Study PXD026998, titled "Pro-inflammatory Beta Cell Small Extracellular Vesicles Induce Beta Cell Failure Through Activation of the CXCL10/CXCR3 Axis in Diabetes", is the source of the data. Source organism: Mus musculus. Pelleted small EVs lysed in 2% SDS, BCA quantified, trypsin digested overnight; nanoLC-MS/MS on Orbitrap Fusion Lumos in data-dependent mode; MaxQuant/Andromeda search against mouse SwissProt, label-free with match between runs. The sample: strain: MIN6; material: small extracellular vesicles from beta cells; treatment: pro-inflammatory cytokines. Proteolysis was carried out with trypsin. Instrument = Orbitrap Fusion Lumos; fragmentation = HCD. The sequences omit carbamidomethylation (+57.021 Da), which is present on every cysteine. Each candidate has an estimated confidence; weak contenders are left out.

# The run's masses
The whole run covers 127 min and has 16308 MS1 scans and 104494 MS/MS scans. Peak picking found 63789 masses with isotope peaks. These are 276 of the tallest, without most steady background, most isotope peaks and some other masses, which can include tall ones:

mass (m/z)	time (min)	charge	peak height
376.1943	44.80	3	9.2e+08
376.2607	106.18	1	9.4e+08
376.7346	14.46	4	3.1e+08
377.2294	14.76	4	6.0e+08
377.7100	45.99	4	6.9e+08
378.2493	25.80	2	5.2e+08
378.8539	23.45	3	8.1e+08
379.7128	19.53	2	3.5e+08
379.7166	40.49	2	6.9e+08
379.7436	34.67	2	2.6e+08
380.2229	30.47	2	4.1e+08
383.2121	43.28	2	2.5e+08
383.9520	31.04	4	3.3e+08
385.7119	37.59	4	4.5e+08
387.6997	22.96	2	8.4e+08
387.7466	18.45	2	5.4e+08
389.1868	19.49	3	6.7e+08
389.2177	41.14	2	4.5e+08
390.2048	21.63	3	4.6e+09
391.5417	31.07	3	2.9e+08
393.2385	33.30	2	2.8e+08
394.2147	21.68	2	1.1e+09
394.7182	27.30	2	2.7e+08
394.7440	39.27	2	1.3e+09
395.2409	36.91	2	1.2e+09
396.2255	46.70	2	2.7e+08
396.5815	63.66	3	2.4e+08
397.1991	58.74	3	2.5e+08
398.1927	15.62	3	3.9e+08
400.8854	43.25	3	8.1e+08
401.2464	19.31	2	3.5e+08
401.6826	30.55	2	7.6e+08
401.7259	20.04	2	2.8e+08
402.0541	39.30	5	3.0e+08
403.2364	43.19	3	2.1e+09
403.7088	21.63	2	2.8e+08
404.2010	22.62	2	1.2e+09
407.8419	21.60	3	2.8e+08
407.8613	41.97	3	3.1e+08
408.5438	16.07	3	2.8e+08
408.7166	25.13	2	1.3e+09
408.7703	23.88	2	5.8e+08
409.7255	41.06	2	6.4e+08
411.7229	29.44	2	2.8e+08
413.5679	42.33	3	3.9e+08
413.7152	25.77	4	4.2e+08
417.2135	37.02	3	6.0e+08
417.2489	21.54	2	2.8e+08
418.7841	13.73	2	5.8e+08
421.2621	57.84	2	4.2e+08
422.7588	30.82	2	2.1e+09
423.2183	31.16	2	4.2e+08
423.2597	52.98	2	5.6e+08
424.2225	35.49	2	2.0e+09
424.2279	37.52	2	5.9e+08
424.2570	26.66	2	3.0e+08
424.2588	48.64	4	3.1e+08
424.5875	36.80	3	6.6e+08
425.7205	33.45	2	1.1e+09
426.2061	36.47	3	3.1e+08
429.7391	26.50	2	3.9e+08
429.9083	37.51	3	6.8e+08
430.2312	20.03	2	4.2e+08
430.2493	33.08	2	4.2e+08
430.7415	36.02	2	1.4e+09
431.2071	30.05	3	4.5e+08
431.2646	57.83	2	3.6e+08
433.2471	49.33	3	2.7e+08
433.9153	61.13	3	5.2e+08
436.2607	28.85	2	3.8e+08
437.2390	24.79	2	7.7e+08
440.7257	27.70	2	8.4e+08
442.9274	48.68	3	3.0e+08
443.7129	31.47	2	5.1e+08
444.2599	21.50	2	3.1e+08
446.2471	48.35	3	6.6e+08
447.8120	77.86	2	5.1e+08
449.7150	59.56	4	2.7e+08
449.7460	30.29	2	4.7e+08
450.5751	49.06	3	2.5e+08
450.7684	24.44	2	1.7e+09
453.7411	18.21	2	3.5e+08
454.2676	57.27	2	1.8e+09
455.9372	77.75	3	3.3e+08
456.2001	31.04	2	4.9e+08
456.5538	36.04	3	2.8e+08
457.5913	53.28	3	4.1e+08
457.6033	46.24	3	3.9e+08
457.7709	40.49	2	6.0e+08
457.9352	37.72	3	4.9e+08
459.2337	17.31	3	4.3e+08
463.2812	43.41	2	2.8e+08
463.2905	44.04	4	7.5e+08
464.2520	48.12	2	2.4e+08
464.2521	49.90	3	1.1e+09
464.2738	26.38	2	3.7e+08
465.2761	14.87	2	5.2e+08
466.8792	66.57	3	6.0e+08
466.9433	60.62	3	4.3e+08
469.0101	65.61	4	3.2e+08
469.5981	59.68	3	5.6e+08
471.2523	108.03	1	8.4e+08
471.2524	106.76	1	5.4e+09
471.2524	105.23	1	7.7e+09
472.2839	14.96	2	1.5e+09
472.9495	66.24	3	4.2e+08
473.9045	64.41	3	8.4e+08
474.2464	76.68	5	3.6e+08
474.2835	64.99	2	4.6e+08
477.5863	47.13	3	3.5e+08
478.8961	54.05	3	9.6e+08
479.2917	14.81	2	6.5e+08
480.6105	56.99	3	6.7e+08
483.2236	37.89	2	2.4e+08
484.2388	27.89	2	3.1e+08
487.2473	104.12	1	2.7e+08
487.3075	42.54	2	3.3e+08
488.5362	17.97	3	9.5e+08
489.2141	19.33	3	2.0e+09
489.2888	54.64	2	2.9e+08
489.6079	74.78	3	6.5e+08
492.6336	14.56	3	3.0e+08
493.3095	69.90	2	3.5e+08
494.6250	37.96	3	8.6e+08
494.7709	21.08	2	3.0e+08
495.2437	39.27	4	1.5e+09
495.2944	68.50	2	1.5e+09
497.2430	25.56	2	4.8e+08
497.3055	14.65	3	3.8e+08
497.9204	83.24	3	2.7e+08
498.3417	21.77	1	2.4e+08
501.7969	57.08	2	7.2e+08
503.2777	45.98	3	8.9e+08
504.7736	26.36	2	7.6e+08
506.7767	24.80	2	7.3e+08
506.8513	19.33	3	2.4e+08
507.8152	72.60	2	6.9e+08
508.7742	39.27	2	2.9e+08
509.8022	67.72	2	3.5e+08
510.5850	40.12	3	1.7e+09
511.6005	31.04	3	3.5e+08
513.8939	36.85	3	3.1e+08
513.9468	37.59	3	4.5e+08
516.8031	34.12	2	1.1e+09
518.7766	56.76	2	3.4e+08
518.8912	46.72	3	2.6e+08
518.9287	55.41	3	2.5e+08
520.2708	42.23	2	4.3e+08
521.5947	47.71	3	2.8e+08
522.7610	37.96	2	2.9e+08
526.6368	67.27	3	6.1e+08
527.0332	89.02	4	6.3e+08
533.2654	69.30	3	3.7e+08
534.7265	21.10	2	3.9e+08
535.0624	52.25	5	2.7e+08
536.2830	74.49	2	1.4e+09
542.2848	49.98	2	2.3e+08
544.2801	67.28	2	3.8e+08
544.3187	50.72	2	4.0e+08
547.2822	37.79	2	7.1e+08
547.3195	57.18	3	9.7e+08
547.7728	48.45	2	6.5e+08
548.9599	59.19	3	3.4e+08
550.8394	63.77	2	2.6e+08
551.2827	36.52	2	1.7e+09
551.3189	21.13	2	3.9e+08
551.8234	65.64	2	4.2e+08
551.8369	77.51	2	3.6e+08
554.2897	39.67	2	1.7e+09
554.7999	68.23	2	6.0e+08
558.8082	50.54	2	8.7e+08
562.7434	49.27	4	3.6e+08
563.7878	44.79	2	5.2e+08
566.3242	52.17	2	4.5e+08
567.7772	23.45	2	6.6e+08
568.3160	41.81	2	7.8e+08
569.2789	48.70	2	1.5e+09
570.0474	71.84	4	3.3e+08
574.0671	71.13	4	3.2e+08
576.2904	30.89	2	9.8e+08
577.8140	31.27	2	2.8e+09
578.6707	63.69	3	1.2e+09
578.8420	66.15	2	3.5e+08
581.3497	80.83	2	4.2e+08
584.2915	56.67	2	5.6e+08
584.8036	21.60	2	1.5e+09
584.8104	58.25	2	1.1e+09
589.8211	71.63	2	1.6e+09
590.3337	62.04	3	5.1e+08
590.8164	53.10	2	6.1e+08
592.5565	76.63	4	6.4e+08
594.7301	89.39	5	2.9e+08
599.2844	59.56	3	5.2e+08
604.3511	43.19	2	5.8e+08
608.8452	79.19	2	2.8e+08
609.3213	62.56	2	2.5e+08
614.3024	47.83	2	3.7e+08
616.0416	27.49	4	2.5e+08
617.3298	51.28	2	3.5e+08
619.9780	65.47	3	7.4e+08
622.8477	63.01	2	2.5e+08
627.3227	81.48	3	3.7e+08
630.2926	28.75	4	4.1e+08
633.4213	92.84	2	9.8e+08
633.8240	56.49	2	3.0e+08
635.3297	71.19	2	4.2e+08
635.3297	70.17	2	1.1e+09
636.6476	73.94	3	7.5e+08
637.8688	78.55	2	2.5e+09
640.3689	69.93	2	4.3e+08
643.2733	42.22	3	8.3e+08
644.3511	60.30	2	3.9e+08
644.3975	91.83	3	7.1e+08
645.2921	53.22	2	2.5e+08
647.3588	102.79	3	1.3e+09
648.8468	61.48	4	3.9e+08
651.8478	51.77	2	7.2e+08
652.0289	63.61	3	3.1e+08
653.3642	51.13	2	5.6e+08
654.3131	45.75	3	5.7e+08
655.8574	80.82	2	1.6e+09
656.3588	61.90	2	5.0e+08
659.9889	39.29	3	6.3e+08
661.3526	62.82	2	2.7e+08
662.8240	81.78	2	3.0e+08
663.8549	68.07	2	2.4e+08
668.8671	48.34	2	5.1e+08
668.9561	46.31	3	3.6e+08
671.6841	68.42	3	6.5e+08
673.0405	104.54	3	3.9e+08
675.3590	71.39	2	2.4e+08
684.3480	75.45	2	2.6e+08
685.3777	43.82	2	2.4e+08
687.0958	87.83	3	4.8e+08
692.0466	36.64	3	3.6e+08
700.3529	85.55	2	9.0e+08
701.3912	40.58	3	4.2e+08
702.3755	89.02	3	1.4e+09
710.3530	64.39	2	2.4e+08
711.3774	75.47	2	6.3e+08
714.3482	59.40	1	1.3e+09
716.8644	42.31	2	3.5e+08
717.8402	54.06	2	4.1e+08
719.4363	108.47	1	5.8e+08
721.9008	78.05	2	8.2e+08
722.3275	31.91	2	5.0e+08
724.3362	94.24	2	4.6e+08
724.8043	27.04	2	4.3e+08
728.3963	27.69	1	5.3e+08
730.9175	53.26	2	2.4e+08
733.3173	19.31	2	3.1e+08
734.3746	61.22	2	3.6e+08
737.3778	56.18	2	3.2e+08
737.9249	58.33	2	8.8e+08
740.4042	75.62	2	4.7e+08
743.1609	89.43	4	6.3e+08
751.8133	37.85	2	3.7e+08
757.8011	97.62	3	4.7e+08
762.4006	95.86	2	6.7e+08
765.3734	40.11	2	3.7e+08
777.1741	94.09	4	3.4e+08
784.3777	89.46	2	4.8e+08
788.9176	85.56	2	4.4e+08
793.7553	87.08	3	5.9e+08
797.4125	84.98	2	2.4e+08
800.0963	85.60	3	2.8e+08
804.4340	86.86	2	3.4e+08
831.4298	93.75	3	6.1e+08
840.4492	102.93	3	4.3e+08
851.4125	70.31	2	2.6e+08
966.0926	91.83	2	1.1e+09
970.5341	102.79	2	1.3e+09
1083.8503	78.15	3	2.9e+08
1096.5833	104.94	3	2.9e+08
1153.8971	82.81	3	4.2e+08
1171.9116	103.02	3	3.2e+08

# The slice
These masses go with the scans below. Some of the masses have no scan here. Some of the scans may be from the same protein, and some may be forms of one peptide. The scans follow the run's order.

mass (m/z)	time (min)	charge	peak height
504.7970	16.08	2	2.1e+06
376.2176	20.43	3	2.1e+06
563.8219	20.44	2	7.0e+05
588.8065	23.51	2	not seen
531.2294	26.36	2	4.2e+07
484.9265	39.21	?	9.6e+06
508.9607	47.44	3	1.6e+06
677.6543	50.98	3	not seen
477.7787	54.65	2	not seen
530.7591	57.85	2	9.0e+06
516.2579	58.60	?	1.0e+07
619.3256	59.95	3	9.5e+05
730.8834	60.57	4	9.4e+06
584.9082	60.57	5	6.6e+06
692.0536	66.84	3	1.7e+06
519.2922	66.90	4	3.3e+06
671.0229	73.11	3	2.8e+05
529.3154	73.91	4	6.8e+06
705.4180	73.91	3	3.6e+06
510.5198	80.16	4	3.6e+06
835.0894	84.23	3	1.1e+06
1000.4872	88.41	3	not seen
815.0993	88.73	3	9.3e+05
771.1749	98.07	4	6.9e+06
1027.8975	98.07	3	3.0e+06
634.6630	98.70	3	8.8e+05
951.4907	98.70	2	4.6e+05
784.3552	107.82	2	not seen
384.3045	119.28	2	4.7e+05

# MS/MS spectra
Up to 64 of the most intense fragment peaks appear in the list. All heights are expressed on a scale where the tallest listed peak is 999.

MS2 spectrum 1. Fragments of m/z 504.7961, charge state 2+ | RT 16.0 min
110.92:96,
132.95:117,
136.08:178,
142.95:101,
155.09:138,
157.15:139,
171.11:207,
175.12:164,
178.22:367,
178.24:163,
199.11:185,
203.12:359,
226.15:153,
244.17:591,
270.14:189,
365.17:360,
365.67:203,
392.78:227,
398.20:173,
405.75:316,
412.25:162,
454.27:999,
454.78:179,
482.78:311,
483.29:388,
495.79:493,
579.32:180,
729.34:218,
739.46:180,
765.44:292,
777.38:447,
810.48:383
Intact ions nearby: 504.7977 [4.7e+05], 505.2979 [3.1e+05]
Ranking: {"TPAQKAPAPK": "confident, 99%"}
Identified fragments: 171.11: a2, 199.11: b2, 226.15: y2-H2O, 244.17: y2, 270.14: b3, 398.20: b4, 405.75: y8(2+), 412.25: y4, 454.27: y9(2+), 483.29: y5, 495.79: parent-H2O(2+), 579.32: b6-H2O, 739.46: y7, 810.48: y8

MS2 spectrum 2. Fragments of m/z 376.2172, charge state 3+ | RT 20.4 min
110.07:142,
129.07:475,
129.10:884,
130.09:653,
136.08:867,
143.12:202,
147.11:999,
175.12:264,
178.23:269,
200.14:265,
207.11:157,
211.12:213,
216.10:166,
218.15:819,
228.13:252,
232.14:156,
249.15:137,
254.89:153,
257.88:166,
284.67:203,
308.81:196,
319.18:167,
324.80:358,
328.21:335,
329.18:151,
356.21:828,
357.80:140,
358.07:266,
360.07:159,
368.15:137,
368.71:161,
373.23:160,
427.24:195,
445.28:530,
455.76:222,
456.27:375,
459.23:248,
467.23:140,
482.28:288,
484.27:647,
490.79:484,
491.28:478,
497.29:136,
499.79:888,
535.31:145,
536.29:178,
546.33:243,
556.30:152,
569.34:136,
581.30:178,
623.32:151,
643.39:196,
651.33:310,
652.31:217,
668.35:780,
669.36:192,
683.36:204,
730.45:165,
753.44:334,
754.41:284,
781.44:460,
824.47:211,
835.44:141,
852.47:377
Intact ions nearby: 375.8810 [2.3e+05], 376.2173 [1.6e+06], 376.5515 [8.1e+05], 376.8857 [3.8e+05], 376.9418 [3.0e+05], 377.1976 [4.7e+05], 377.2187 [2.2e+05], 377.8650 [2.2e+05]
Ranking: {"GAARQPTNLAK": "confident, 99%"}
Identified fragments: 129.07: b2, 129.10: y1-H2O, 130.09: y1-NH3, 147.11: y1, 200.14: y2-H2O, 216.10: internal-TN, 218.15: y2, 228.13: internal-NL, 328.21: a4, 329.18: internal-TNL, 356.21: b4, 427.24: internal-AARQ, 445.28: y4, 455.76: y8-NH3(2+), 456.27: a5, 467.23: b5-NH3, 484.27: b5, 490.79: y9-H2O(2+), 491.28: y9-NH3(2+), 499.79: y9(2+), 535.31: y10(2+), 546.33: y5, 643.39: y6, 754.41: y7-NH3

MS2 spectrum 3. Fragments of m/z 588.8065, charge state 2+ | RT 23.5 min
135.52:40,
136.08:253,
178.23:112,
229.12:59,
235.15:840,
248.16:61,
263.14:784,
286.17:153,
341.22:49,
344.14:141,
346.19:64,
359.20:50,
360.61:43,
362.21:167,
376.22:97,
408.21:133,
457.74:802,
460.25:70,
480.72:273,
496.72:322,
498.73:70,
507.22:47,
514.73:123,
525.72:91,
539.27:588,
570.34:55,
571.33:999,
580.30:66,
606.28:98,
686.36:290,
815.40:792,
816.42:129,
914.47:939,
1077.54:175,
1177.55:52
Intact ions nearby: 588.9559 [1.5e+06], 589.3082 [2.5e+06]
Ranking: {"VYVEDPKGNR": "confident, 99%"}
Identified fragments: 136.08: immonium Y, 229.12: internal-VE, 235.15: a2, 263.14: b2, 286.17: y5(2+), 344.14: internal-VED, 346.19: y3, 362.21: b3, 408.21: y7(2+), 457.74: y8(2+), 539.27: y9(2+), 571.33: y5, 580.30: parent-NH3(2+), 606.28: b5, 686.36: y6, 815.40: y7, 914.47: y8, 1077.54: y9

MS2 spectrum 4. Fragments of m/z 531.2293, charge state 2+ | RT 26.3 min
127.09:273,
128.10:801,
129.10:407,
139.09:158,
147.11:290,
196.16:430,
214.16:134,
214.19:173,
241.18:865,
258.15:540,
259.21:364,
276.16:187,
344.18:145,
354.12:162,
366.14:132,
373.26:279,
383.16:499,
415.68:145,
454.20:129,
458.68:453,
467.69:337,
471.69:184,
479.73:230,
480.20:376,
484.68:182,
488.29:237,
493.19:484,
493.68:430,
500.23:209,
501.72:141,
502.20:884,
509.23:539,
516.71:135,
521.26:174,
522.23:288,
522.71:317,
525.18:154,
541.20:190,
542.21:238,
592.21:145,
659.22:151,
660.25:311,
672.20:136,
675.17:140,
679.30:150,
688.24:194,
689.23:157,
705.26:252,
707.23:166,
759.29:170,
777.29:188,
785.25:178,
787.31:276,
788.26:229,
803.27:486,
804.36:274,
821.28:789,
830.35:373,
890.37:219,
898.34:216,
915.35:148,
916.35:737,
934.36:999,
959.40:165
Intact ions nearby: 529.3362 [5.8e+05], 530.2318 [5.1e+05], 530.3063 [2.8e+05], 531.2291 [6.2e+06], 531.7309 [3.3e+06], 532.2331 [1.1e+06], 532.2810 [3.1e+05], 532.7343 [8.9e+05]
Ranking: unknown

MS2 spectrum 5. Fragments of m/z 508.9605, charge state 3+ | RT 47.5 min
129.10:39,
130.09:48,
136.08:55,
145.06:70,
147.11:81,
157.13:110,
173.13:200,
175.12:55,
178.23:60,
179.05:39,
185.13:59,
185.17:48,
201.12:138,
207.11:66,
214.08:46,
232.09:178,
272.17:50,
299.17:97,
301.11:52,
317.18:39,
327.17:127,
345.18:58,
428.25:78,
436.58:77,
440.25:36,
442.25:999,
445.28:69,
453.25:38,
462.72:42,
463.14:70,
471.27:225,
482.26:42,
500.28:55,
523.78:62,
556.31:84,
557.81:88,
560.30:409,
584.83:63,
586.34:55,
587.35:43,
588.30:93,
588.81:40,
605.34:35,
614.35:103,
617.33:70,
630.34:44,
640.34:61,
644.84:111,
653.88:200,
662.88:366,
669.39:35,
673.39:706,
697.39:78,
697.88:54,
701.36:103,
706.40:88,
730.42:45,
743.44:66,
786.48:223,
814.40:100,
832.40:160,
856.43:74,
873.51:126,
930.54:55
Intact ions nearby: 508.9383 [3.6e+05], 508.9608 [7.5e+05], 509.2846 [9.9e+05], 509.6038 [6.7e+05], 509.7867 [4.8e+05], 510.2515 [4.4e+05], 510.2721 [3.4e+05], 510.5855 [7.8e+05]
Ranking: {"LSPLAQELRDRAR": "confident, 99%"}
Identified fragments: 173.13: a2, 175.12: y1, 201.12: b2, 442.25: y11(3+), 471.27: y12(3+), 557.81: y9(2+), 605.34: y10-H2O(2+), 614.35: y10(2+), 653.88: y11-H2O(2+), 662.88: y11(2+), 673.39: y5, 697.39: y12-H2O(2+), 697.88: y12-NH3(2+), 706.40: y12(2+), 786.48: y6

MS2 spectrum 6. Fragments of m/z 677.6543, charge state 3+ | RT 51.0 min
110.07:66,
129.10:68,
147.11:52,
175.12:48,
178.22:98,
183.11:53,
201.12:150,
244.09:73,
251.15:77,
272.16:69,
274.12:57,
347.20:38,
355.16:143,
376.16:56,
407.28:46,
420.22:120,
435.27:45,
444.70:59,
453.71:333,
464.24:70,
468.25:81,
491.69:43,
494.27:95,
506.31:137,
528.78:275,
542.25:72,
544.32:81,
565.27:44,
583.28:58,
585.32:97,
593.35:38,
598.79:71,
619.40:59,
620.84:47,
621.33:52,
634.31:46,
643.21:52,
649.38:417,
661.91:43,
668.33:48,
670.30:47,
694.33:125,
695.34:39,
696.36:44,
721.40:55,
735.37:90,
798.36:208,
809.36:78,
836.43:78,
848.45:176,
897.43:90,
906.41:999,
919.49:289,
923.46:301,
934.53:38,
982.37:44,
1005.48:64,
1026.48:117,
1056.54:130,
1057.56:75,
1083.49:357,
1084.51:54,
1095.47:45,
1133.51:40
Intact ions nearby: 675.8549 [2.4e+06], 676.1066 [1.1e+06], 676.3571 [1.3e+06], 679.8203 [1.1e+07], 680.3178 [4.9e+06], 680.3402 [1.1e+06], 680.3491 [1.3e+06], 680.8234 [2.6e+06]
Ranking: {"EVPAADLSDQVPDTESETK": "confident, 99%"}
Identified fragments: 129.10: y1-H2O, 147.11: y1, 201.12: a2, 355.16: internal-PAAD, 444.70: y8-H2O(2+), 453.71: y8(2+), 464.24: y4, 468.25: b5, 565.27: b6-H2O, 583.28: b6, 694.33: y6, 696.36: b7, 809.36: y7, 906.41: y8, 1005.48: y9, 1026.48: b10

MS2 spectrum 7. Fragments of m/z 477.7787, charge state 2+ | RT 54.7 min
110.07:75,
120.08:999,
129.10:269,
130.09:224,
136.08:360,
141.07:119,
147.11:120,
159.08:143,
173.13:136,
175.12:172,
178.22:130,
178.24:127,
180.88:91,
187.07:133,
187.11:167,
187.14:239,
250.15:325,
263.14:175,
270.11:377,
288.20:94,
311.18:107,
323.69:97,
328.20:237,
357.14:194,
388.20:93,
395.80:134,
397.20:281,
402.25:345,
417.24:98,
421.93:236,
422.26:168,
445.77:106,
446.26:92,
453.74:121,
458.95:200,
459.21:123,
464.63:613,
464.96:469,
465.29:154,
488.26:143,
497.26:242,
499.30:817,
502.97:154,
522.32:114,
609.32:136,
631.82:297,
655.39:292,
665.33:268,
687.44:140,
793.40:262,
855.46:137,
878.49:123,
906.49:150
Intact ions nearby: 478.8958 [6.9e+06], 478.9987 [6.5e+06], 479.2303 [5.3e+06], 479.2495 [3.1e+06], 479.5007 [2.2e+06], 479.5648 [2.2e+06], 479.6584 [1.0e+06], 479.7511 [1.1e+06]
Ranking: {"GELPRNLR": "leaning, 80%"}
Identified fragments: 159.08: a2, 175.12: y1, 187.07: b2, 288.20: y2, 328.20: y5(2+), 397.20: b4, 402.25: y3, 655.39: y5

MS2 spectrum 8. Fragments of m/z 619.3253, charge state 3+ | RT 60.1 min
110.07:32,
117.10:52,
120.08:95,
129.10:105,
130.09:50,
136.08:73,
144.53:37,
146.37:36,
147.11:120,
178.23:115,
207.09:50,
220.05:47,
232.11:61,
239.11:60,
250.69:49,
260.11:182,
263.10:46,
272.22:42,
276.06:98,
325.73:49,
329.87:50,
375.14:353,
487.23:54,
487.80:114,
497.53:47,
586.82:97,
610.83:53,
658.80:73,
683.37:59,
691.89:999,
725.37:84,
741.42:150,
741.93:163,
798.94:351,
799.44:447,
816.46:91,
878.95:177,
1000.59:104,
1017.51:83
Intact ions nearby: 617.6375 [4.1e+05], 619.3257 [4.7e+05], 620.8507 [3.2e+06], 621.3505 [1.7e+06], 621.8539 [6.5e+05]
Ranking: {"VCDVPLDQLPRSESLK": "fairly confident, 90%"}
Identified fragments: 129.10: y1-H2O, 130.09: y1-NH3, 147.11: y1, 232.11: a2, 260.11: b2, 276.06: internal-CD, 375.14: b3, 586.82: y10(2+), 683.37: y12-NH3(2+), 691.89: y12(2+), 741.42: y13(2+), 741.93: y13(2+) 13C, 798.94: y14(2+), 799.44: y7-NH3, 816.46: y7, 878.95: y15(2+)

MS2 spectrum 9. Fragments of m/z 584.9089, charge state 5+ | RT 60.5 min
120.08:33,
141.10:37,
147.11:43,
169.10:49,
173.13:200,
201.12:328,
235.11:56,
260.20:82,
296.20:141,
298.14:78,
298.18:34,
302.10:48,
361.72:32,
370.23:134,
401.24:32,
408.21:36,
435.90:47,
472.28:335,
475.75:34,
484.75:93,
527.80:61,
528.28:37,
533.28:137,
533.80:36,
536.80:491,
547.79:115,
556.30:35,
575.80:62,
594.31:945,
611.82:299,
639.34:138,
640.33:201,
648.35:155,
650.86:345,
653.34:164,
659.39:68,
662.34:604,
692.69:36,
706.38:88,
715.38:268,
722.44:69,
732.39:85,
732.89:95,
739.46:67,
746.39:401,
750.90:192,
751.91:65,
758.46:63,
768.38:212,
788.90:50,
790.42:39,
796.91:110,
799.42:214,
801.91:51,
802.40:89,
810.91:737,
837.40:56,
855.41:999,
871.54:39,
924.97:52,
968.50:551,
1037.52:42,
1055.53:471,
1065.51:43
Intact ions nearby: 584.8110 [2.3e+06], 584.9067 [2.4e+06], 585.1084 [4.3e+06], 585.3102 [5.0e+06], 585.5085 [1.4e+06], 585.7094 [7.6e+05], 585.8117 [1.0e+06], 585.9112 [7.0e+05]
Ranking: {"NVRDEAGRPVQTPAEIDEGFPLTRPR": "fairly confident, 90%"}
Identified fragments: 120.08: immonium F, 141.10: internal-PA-CO, 169.10: internal-PA, 298.14: internal-PAE, 302.10: internal-DEG, 361.72: y6-NH3(2+), 370.23: y6(2+), 408.21: b11(3+), 472.28: y8(2+), 527.80: y9-H2O(2+), 528.28: y9-NH3(2+), 533.28: y14(3+), 536.80: y9(2+), 547.79: b10(2+), 594.31: y10(2+), 611.82: b11(2+), 650.86: y11(2+), 653.34: b12-H2O(2+), 662.34: b12(2+), 706.38: y12-H2O(2+), 715.38: y12(2+), 722.44: y6-NH3, 739.46: y6, 746.39: b14(2+), 750.90: y13(2+), 790.42: y14-H2O(2+), 799.42: y14(2+), 801.91: b15-H2O(2+), 802.40: b15-NH3(2+), 810.91: b15(2+), 924.97: b17(2+)
Likely also present: LSISETYDLK (2+), giving 147.11: y1, 201.12: b2, 260.20: y2, 401.24: b4, 639.34: y5, 768.38: y6, 855.41: y7, 968.50: y8, 1055.53: y9

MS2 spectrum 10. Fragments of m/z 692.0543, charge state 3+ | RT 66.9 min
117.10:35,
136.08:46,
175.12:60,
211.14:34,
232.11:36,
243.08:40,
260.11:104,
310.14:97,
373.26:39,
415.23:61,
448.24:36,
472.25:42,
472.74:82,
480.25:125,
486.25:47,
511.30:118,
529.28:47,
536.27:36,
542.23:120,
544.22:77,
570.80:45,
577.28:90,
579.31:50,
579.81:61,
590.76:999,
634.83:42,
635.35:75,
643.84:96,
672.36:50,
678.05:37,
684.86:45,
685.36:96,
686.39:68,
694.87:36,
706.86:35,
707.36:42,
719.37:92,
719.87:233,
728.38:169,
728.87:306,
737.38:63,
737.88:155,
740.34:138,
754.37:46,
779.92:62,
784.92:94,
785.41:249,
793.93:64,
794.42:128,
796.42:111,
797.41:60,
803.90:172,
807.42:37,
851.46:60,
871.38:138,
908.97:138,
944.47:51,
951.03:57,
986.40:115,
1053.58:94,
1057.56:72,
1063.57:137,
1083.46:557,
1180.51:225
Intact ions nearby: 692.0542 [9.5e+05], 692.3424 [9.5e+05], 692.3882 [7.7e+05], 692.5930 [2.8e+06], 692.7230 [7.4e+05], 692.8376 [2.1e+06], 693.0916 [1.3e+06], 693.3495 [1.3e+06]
Ranking: {"LQRIEGLQDYTIRDVVR": "fairly confident, 90%"}
Identified fragments: 136.08: immonium Y, 175.12: y1, 373.26: y3, 511.30: y8(2+), 686.39: parent-NH3(3+), 784.92: b13-H2O(2+), 785.41: b13-NH3(2+), 851.46: b14(2+), 1053.58: b9

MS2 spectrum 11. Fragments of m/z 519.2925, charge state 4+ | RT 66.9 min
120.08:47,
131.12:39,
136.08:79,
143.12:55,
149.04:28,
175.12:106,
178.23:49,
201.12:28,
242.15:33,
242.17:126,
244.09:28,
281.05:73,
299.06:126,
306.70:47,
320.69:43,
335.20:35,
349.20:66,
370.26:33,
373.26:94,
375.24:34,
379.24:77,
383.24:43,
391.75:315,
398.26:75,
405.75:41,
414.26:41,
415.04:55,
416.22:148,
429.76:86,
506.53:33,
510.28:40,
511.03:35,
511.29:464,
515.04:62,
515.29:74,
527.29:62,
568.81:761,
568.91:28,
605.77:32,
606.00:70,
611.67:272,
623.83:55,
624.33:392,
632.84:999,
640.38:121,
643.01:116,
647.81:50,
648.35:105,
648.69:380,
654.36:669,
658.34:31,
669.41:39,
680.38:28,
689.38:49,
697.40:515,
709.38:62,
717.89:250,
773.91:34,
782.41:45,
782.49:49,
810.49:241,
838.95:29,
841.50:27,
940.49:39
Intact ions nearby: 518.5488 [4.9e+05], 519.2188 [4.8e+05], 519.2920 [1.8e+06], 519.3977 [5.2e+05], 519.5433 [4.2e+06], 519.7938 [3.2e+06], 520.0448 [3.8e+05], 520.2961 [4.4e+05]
Same neutral mass as scan 10, at another charge and at about the same time. The peaks in common include that scan's y1, y3 and y8(2+).
Ranking: {"LQRIEGLQDYTIRDVVR": "confident, 99%"}
Identified fragments: 136.08: immonium Y, 175.12: y1, 242.15: b2, 244.09: internal-QD, 320.69: b5(2+), 349.20: b6(2+), 370.26: a3, 373.26: y3, 379.24: y6(2+), 398.26: b3, 405.75: b7(2+), 429.76: y7(2+), 511.29: y8(2+), 515.04: parent-NH3(4+), 515.29: parent-NH3(4+) 13C, 527.29: b9(2+), 568.81: y9(2+), 611.67: y15(3+), 623.83: y10-H2O(2+), 624.33: y10-NH3(2+), 632.84: y10(2+), 640.38: b5, 654.36: y16(3+), 669.41: a6, 680.38: b6-NH3, 689.38: y11(2+), 697.40: b6, 709.38: y12-NH3(2+), 717.89: y12(2+), 773.91: y13-NH3(2+), 782.41: y13(2+), 782.49: a7, 810.49: b7, 838.95: y14(2+), 841.50: y7-NH3

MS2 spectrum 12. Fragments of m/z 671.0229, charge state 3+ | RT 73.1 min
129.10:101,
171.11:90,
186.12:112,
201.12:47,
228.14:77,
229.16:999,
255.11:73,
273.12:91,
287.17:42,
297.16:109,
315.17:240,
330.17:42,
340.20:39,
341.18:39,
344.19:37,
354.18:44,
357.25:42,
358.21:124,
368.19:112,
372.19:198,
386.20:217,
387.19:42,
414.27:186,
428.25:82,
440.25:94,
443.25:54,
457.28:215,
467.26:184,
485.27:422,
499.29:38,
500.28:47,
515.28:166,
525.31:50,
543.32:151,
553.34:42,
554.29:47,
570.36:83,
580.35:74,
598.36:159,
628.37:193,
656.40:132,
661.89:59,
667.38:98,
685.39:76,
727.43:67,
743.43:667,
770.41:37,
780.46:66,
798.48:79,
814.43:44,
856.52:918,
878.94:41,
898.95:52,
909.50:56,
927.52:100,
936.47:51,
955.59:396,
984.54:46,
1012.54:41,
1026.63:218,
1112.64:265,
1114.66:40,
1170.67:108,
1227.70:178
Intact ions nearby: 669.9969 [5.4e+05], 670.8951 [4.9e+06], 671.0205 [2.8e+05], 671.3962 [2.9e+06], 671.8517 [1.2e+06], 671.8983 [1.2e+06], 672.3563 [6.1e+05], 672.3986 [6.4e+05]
Ranking: {"IEDIPKEVLMDCAHLVK selected as M+1": "tentative, 55%", "TRARSSGPSQVPPPPSSFR": "doubtful, 15%"}
Identified fragments for the first candidate: 129.10: y1-H2O, 229.16: y2-NH3, 330.17: a3, 770.41: y13(2+)

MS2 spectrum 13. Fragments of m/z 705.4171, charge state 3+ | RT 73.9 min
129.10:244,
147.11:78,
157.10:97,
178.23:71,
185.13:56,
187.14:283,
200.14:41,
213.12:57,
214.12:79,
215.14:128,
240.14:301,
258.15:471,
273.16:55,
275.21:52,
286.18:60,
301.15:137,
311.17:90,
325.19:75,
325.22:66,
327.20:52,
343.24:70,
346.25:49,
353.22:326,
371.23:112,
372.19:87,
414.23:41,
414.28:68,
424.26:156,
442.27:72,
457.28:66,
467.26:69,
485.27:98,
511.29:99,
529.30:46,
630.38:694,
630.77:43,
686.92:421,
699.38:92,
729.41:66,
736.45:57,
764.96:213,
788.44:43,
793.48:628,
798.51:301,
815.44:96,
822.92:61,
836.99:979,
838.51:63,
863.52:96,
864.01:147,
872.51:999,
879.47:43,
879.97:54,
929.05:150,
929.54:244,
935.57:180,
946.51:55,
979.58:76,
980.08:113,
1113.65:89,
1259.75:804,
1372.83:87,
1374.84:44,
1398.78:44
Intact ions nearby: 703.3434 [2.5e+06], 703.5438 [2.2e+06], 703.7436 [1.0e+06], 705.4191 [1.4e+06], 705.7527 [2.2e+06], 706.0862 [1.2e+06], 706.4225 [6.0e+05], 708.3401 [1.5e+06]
Ranking: {"GVTIASGGVLPNIHPELLAKK": "confident, 99%"}
Identified fragments: 129.10: a2, 147.11: y1, 157.10: b2, 185.13: internal-IA, 187.14: internal-TI-CO, 200.14: internal-AK, 214.12: internal-GGV, 215.14: internal-TI, 240.14: b3-H2O, 258.15: b3, 275.21: y2, 286.18: internal-TIA, 301.15: internal-SGGV, 325.19: internal-LPN, 327.20: internal-GGVL, 343.24: a4, 346.25: y3, 353.22: b4-H2O, 371.23: b4, 424.26: b5-H2O, 442.27: b5, 511.29: b6-H2O, 529.30: b6, 630.38: y11(2+), 686.92: y12(2+), 736.45: y13(2+), 764.96: y14(2+), 793.48: y15(2+), 798.51: y7, 836.99: y16(2+), 863.52: y17-H2O(2+), 864.01: y17-H2O(2+) 13C, 872.51: y17(2+), 929.05: y18(2+), 935.57: y8, 979.58: y19(2+), 1259.75: y11, 1372.83: y12

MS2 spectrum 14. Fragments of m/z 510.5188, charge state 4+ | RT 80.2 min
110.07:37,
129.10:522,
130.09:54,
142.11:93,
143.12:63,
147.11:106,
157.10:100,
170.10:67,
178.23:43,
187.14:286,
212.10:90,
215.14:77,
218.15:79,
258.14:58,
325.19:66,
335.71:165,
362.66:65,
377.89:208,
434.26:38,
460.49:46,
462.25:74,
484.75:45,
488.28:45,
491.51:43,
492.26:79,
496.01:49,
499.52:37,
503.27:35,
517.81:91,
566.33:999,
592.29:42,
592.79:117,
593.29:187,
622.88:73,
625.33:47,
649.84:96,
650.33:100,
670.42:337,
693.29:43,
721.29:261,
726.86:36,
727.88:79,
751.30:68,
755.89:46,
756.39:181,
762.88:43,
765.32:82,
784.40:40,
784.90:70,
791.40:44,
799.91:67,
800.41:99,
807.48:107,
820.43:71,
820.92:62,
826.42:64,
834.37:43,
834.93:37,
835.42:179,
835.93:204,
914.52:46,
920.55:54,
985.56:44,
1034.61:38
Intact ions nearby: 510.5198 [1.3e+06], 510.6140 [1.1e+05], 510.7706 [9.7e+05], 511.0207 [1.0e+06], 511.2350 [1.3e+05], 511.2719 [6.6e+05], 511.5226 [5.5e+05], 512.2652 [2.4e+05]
Ranking: none found

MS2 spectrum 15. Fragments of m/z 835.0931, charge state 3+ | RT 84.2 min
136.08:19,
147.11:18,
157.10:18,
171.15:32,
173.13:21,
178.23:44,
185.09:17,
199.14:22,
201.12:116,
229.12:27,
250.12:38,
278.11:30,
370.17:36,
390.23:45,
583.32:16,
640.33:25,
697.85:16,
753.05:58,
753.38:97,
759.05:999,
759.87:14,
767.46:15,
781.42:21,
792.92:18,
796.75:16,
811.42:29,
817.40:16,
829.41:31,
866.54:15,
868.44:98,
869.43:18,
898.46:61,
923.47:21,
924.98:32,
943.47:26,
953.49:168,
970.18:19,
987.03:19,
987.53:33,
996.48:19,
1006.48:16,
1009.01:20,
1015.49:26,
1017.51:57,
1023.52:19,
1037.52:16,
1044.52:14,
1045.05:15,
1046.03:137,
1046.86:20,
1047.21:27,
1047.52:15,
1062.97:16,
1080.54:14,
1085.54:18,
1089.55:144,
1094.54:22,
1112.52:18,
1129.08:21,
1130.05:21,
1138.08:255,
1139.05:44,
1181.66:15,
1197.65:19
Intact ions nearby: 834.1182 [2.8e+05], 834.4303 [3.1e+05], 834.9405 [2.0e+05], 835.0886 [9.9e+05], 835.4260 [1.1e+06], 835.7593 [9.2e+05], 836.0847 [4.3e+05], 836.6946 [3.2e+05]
Ranking: {"QLQPGMGVANLDNLRDYLDGSVK": "fairly confident, 90%"}
Identified fragments: 136.08: immonium Y, 147.11: y1, 390.23: y4, 583.32: y10(2+), 640.33: y11(2+), 697.85: y12(2+), 781.42: y7, 811.42: b8, 829.41: parent-NH3(3+), 924.98: y17(2+), 943.47: b17(2+), 996.48: b10

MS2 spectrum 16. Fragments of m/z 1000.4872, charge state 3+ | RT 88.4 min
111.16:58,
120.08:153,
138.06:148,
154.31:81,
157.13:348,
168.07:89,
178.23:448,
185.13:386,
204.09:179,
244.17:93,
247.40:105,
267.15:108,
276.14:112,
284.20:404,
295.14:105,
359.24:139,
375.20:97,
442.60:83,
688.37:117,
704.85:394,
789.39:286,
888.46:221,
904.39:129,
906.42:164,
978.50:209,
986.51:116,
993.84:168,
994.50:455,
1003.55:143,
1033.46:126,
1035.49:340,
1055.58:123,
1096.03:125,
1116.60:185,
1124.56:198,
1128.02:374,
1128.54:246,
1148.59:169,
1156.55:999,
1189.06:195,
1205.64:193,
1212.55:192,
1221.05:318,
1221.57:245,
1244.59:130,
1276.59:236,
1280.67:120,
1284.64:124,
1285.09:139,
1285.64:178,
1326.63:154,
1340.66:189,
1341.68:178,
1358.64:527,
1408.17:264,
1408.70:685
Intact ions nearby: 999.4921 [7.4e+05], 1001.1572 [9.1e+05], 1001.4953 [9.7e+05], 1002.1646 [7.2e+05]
Ranking: {"AIVFQEGPGSHPDQQPYIM[Oxidation]VWEDLAR": "fairly confident, 90%"}
Identified fragments: 120.08: immonium F, 157.13: a2, 185.13: b2, 276.14: internal-FQ, 284.20: b3, 359.24: y3, 688.37: b6, 704.85: y11(2+), 789.39: y6, 888.46: y7, 994.50: parent-H2O(3+), 1035.49: y8, 1128.02: y19(2+), 1148.59: y9, 1156.55: y20(2+), 1189.06: y21-CH4SO(2+), 1212.55: y21-NH3(2+), 1221.05: y21(2+), 1276.59: y22-NH3(2+), 1285.09: y22(2+), 1326.63: y23-CH4SO(2+), 1358.64: y23(2+), 1408.17: y24(2+), 1408.70: y11

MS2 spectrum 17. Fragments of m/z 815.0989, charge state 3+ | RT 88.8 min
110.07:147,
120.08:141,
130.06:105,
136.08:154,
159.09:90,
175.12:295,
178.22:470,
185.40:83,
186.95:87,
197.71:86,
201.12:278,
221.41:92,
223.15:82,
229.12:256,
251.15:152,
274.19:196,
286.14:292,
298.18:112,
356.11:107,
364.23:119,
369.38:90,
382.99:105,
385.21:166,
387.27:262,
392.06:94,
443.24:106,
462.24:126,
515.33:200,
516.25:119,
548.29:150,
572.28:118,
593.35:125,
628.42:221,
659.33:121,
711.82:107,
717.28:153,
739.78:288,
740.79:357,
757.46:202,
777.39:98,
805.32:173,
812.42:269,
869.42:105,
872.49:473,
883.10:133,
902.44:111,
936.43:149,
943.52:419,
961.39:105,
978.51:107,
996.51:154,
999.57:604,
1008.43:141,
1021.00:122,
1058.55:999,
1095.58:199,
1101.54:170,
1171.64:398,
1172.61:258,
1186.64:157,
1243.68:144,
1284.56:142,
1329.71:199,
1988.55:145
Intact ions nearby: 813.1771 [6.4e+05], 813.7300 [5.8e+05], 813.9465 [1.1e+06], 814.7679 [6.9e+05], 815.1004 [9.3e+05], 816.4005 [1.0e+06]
Ranking: {"DLGVGEQITTVSAIDADELQLVR selected as M+1": "confident, 99%"}
Identified fragments: 175.12: y1, 201.12: a2, 229.12: b2, 274.19: y2, 286.14: b3, 385.21: b4, 387.27: y3, 515.33: y4, 628.42: y5, 757.46: y6, 812.42: b8, 872.49: y7, 943.52: y8, 996.51: b10-H2O, 1058.55: y9, 1095.58: b11-H2O, 1171.64: y10, 1329.71: y12

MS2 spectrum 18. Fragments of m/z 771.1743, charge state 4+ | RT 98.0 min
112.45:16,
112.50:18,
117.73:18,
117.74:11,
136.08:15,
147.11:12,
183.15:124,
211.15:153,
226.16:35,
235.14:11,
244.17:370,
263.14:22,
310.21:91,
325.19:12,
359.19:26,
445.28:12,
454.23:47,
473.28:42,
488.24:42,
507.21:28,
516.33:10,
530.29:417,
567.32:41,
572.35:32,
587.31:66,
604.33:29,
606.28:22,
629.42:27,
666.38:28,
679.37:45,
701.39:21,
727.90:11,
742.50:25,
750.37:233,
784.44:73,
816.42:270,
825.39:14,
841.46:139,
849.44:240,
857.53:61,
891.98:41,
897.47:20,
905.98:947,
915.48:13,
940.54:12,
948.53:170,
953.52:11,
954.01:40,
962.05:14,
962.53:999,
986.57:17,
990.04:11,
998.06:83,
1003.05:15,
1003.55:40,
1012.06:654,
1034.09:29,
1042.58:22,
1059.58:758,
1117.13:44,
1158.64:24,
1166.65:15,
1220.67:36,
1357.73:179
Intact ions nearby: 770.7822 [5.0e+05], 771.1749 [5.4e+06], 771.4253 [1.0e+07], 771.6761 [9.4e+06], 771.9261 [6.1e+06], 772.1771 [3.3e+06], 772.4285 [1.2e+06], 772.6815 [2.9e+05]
Ranking: {"FRIVLLDESFHPLNELVPLVYVEDPK": "confident, 99%"}
Identified fragments: 136.08: immonium Y, 147.11: y1, 183.15: internal-PL-CO, 211.15: internal-PL, 226.16: y2-H2O, 235.14: internal-VY-CO, 244.17: y2, 263.14: internal-VY, 310.21: internal-LVP, 325.19: internal-PLN, 359.19: y3, 454.23: internal-PLNE, 473.28: internal-PLVY, 488.24: y4, 507.21: internal-YVED, 516.33: b4, 530.29: y9(2+), 567.32: internal-PLNEL, 572.35: internal-PLVYV, 587.31: y5, 604.33: b15(3+), 629.42: b5, 666.38: internal-PLNELV, 679.37: b11(2+), 701.39: internal-PLVYVE, 727.90: b12(2+), 742.50: b6, 750.37: y6, 784.44: b13(2+), 841.46: b14(2+), 849.44: y7, 857.53: b7, 897.47: b15-NH3(2+), 905.98: b15(2+), 953.52: b16-H2O(2+), 954.01: b16-NH3(2+), 962.53: y8, 986.57: b8, 1003.05: b17-H2O(2+), 1003.55: b17-NH3(2+), 1012.06: b17(2+), 1059.58: y9, 1117.13: b19(2+), 1158.64: y10, 1220.67: b10, 1357.73: b11

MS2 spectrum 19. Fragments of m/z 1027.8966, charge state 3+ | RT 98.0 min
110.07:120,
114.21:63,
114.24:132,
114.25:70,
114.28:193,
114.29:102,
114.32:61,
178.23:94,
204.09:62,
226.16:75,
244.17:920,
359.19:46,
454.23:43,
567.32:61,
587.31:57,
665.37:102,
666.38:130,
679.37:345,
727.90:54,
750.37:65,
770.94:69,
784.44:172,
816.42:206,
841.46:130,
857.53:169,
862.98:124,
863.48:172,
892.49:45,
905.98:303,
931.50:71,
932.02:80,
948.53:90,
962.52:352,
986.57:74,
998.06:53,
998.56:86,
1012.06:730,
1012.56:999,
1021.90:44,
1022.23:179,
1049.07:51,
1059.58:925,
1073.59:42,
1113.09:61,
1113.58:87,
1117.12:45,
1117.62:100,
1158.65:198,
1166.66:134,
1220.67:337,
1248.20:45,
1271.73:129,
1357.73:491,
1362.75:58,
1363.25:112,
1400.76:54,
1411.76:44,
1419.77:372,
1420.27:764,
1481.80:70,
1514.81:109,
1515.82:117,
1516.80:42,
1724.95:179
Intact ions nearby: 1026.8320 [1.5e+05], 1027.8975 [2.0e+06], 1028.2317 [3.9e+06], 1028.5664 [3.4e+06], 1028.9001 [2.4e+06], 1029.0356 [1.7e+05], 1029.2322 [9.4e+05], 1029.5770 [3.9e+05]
Same neutral mass as scan 18, in a different charge state and at about the same time. Recurring here: that scan's b19(2+), y2, y3, y5, y6, y8, y9 and y10.
Ranking: {"FRIVLLDESFHPLNELVPLVYVEDPK": "confident, 99%"}
Identified fragments: 110.07: immonium H, 226.16: y2-H2O, 244.17: y2, 359.19: y3, 454.23: internal-PLNE, 567.32: internal-PLNEL, 587.31: y5, 666.38: internal-PLNELV, 679.37: b11(2+), 727.90: b12(2+), 750.37: y6, 784.44: b13(2+), 841.46: b14(2+), 857.53: b7, 862.98: y15(2+), 863.48: y15(2+) 13C, 905.98: b15(2+), 931.50: y16(2+), 962.52: y8, 986.57: b8, 1012.06: b17(2+), 1012.56: b17(2+) 13C, 1021.90: parent-H2O(3+), 1022.23: parent-NH3(3+), 1059.58: y9, 1113.09: y19(2+), 1117.12: b19(2+), 1117.62: b19(2+) 13C, 1158.65: y10, 1166.66: b20(2+), 1220.67: b10, 1248.20: b21(2+), 1271.73: y11, 1357.73: b11, 1400.76: y12, 1419.77: b24(2+), 1420.27: b24(2+) 13C, 1514.81: y13, 1515.82: y13 13C, 1724.95: y15

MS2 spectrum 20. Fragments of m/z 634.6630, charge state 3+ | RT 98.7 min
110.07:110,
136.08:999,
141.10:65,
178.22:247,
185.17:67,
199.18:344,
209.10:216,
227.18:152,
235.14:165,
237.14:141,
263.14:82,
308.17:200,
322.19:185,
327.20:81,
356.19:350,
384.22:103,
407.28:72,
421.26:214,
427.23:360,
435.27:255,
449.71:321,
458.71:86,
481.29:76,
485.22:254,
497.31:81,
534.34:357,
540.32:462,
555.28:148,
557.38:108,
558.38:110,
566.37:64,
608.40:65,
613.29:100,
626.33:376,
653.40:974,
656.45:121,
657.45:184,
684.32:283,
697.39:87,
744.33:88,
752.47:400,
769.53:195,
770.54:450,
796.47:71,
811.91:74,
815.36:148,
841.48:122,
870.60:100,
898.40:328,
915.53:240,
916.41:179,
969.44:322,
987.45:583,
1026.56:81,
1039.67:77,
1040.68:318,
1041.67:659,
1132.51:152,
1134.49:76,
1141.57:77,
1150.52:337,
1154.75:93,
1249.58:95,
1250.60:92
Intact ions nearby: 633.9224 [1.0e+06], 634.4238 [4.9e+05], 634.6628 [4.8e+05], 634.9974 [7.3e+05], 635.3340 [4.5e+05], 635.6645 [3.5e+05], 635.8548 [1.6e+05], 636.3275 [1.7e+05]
Ranking: {"APSAEVEMTAYVILAHVT": "confident, 99%"}
Identified fragments: 110.07: immonium H, 136.08: immonium Y, 141.10: a2, 199.18: internal-IL-CO, 209.10: internal-AH, 227.18: internal-IL, 235.14: internal-YV-CO, 237.14: internal-HV, 263.14: internal-YV, 308.17: internal-AHV, 322.19: internal-LAH, 327.20: y6(2+), 356.19: y3, 421.26: internal-LAHV, 427.23: y4, 435.27: internal-ILAH, 540.32: y5, 555.28: b6, 613.29: internal-PSAEVE, 653.40: y6, 684.32: b7, 752.47: y7, 815.36: b8, 898.40: b9-H2O, 915.53: y8, 916.41: b9, 969.44: b10-H2O, 987.45: b10, 1132.51: b11-H2O, 1150.52: b11, 1249.58: b12

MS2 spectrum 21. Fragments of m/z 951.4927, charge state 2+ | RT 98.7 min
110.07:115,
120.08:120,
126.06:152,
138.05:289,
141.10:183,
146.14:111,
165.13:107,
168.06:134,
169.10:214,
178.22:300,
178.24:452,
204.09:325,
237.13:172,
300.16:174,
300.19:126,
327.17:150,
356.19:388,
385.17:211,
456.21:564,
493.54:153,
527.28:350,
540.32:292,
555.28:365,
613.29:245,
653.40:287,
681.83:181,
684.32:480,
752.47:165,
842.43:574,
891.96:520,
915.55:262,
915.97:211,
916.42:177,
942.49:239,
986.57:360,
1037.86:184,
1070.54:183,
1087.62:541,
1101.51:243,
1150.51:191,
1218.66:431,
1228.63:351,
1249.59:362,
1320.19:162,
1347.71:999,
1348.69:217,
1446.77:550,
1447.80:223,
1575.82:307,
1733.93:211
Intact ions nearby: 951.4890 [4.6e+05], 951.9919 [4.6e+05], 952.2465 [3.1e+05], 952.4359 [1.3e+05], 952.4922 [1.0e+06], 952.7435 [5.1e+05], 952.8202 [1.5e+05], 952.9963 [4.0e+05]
Same neutral mass as scan 20, at another charge and at about the same time. Shared peaks include that scan's b7, b9, b11, b12, y3, y5, y6 and y7.
Ranking: {"APSAEVEMTAYVILAHVT": "confident, 99%"}
Identified fragments: 110.07: immonium H, 141.10: a2, 169.10: b2, 237.13: internal-HV, 300.16: internal-AEV, 327.17: b4, 356.19: y3, 385.17: internal-PSAE, 456.21: b5, 527.28: a6, 540.32: y5, 555.28: b6, 613.29: internal-PSAEVE, 653.40: y6, 684.32: b7, 752.47: y7, 842.43: b16(2+), 891.96: b17(2+), 915.97: y17(2+), 916.42: b9, 942.49: parent-H2O(2+), 986.57: y9, 1087.62: y10, 1150.51: b11, 1218.66: y11, 1249.59: b12, 1347.71: y12, 1446.77: y13, 1575.82: y14

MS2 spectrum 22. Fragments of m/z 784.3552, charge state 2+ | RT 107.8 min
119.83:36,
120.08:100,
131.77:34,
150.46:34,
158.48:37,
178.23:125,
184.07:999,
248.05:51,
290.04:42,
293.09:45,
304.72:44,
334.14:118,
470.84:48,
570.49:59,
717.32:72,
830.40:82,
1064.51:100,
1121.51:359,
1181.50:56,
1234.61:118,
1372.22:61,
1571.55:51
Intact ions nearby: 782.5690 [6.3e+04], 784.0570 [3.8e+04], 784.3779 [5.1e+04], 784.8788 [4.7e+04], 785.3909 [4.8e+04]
Ranking: no peptide assigned

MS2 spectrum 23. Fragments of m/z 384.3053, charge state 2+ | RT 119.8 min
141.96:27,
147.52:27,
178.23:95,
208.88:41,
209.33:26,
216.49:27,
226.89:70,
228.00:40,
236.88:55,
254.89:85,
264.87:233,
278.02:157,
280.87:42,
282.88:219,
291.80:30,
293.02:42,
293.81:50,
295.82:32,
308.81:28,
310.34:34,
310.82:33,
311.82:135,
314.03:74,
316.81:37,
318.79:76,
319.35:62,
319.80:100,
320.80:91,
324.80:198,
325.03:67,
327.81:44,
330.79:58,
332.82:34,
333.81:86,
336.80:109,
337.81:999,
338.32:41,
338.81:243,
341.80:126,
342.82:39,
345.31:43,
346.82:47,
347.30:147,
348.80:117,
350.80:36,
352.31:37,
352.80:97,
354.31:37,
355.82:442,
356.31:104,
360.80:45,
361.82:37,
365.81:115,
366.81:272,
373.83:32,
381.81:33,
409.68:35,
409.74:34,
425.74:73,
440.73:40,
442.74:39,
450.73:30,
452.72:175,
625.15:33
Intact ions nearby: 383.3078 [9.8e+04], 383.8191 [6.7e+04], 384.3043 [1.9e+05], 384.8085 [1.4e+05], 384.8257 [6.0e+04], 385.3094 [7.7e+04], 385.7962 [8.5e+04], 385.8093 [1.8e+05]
Ranking: unidentified

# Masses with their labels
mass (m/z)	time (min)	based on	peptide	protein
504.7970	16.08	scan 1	TPAQKAPAPK	Rpl14
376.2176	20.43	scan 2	GAARQPTNLAK	LOC72520 protein (Q811J2)
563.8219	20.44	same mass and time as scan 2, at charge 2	GAARQPTNLAK	LOC72520 protein (Q811J2)
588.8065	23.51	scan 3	VYVEDPKGNR	-
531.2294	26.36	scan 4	not assigned	-
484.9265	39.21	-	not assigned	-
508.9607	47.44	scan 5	LSPLAQELRDRAR	-
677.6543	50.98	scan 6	EVPAADLSDQVPDTESETK	-
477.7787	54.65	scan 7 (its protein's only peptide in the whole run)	GELPRNLR (uncertain)	Sqle, if the peptide is right (rests on one peptide)
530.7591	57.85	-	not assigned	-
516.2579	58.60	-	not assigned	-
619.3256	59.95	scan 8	VCDVPLDQLPRSESLK	-
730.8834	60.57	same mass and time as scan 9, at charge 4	NVRDEAGRPVQTPAEIDEGFPLTRPR	LOC72520 protein (Q811J2)
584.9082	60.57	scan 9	NVRDEAGRPVQTPAEIDEGFPLTRPR	LOC72520 protein (Q811J2)
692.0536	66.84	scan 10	LQRIEGLQDYTIRDVVR	LOC72520 protein (Q811J2)
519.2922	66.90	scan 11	LQRIEGLQDYTIRDVVR	LOC72520 protein (Q811J2)
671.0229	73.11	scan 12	IEDIPKEVLMDCAHLVK selected as M+1 (uncertain)	Ccdc25, if the peptide is right
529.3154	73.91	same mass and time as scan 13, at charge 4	GVTIASGGVLPNIHPELLAKK	Macroh2a1
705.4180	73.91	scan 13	GVTIASGGVLPNIHPELLAKK	Macroh2a1
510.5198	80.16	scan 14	not assigned	-
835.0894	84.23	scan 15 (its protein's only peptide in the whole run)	QLQPGMGVANLDNLRDYLDGSVK	L factor type I (LF1) (rests on one peptide)
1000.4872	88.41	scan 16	AIVFQEGPGSHPDQQPYIM[Oxidation]VWEDLAR	LOC72520 protein (Q811J2)
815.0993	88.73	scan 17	DLGVGEQITTVSAIDADELQLVR selected as M+1	-
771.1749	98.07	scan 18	FRIVLLDESFHPLNELVPLVYVEDPK	-
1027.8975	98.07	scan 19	FRIVLLDESFHPLNELVPLVYVEDPK	-
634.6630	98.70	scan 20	APSAEVEMTAYVILAHVT	-
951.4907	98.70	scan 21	APSAEVEMTAYVILAHVT	-
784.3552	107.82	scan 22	not assigned	-
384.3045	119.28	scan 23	not assigned	-

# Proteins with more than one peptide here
- Scans 2, 9, 10, 11 and 16: 4 peptides of LOC72520 protein (LOC72520, Q811J2). These scans cover residues 115-140, 341-366, 391-401 and 457-473 of its 496 residues.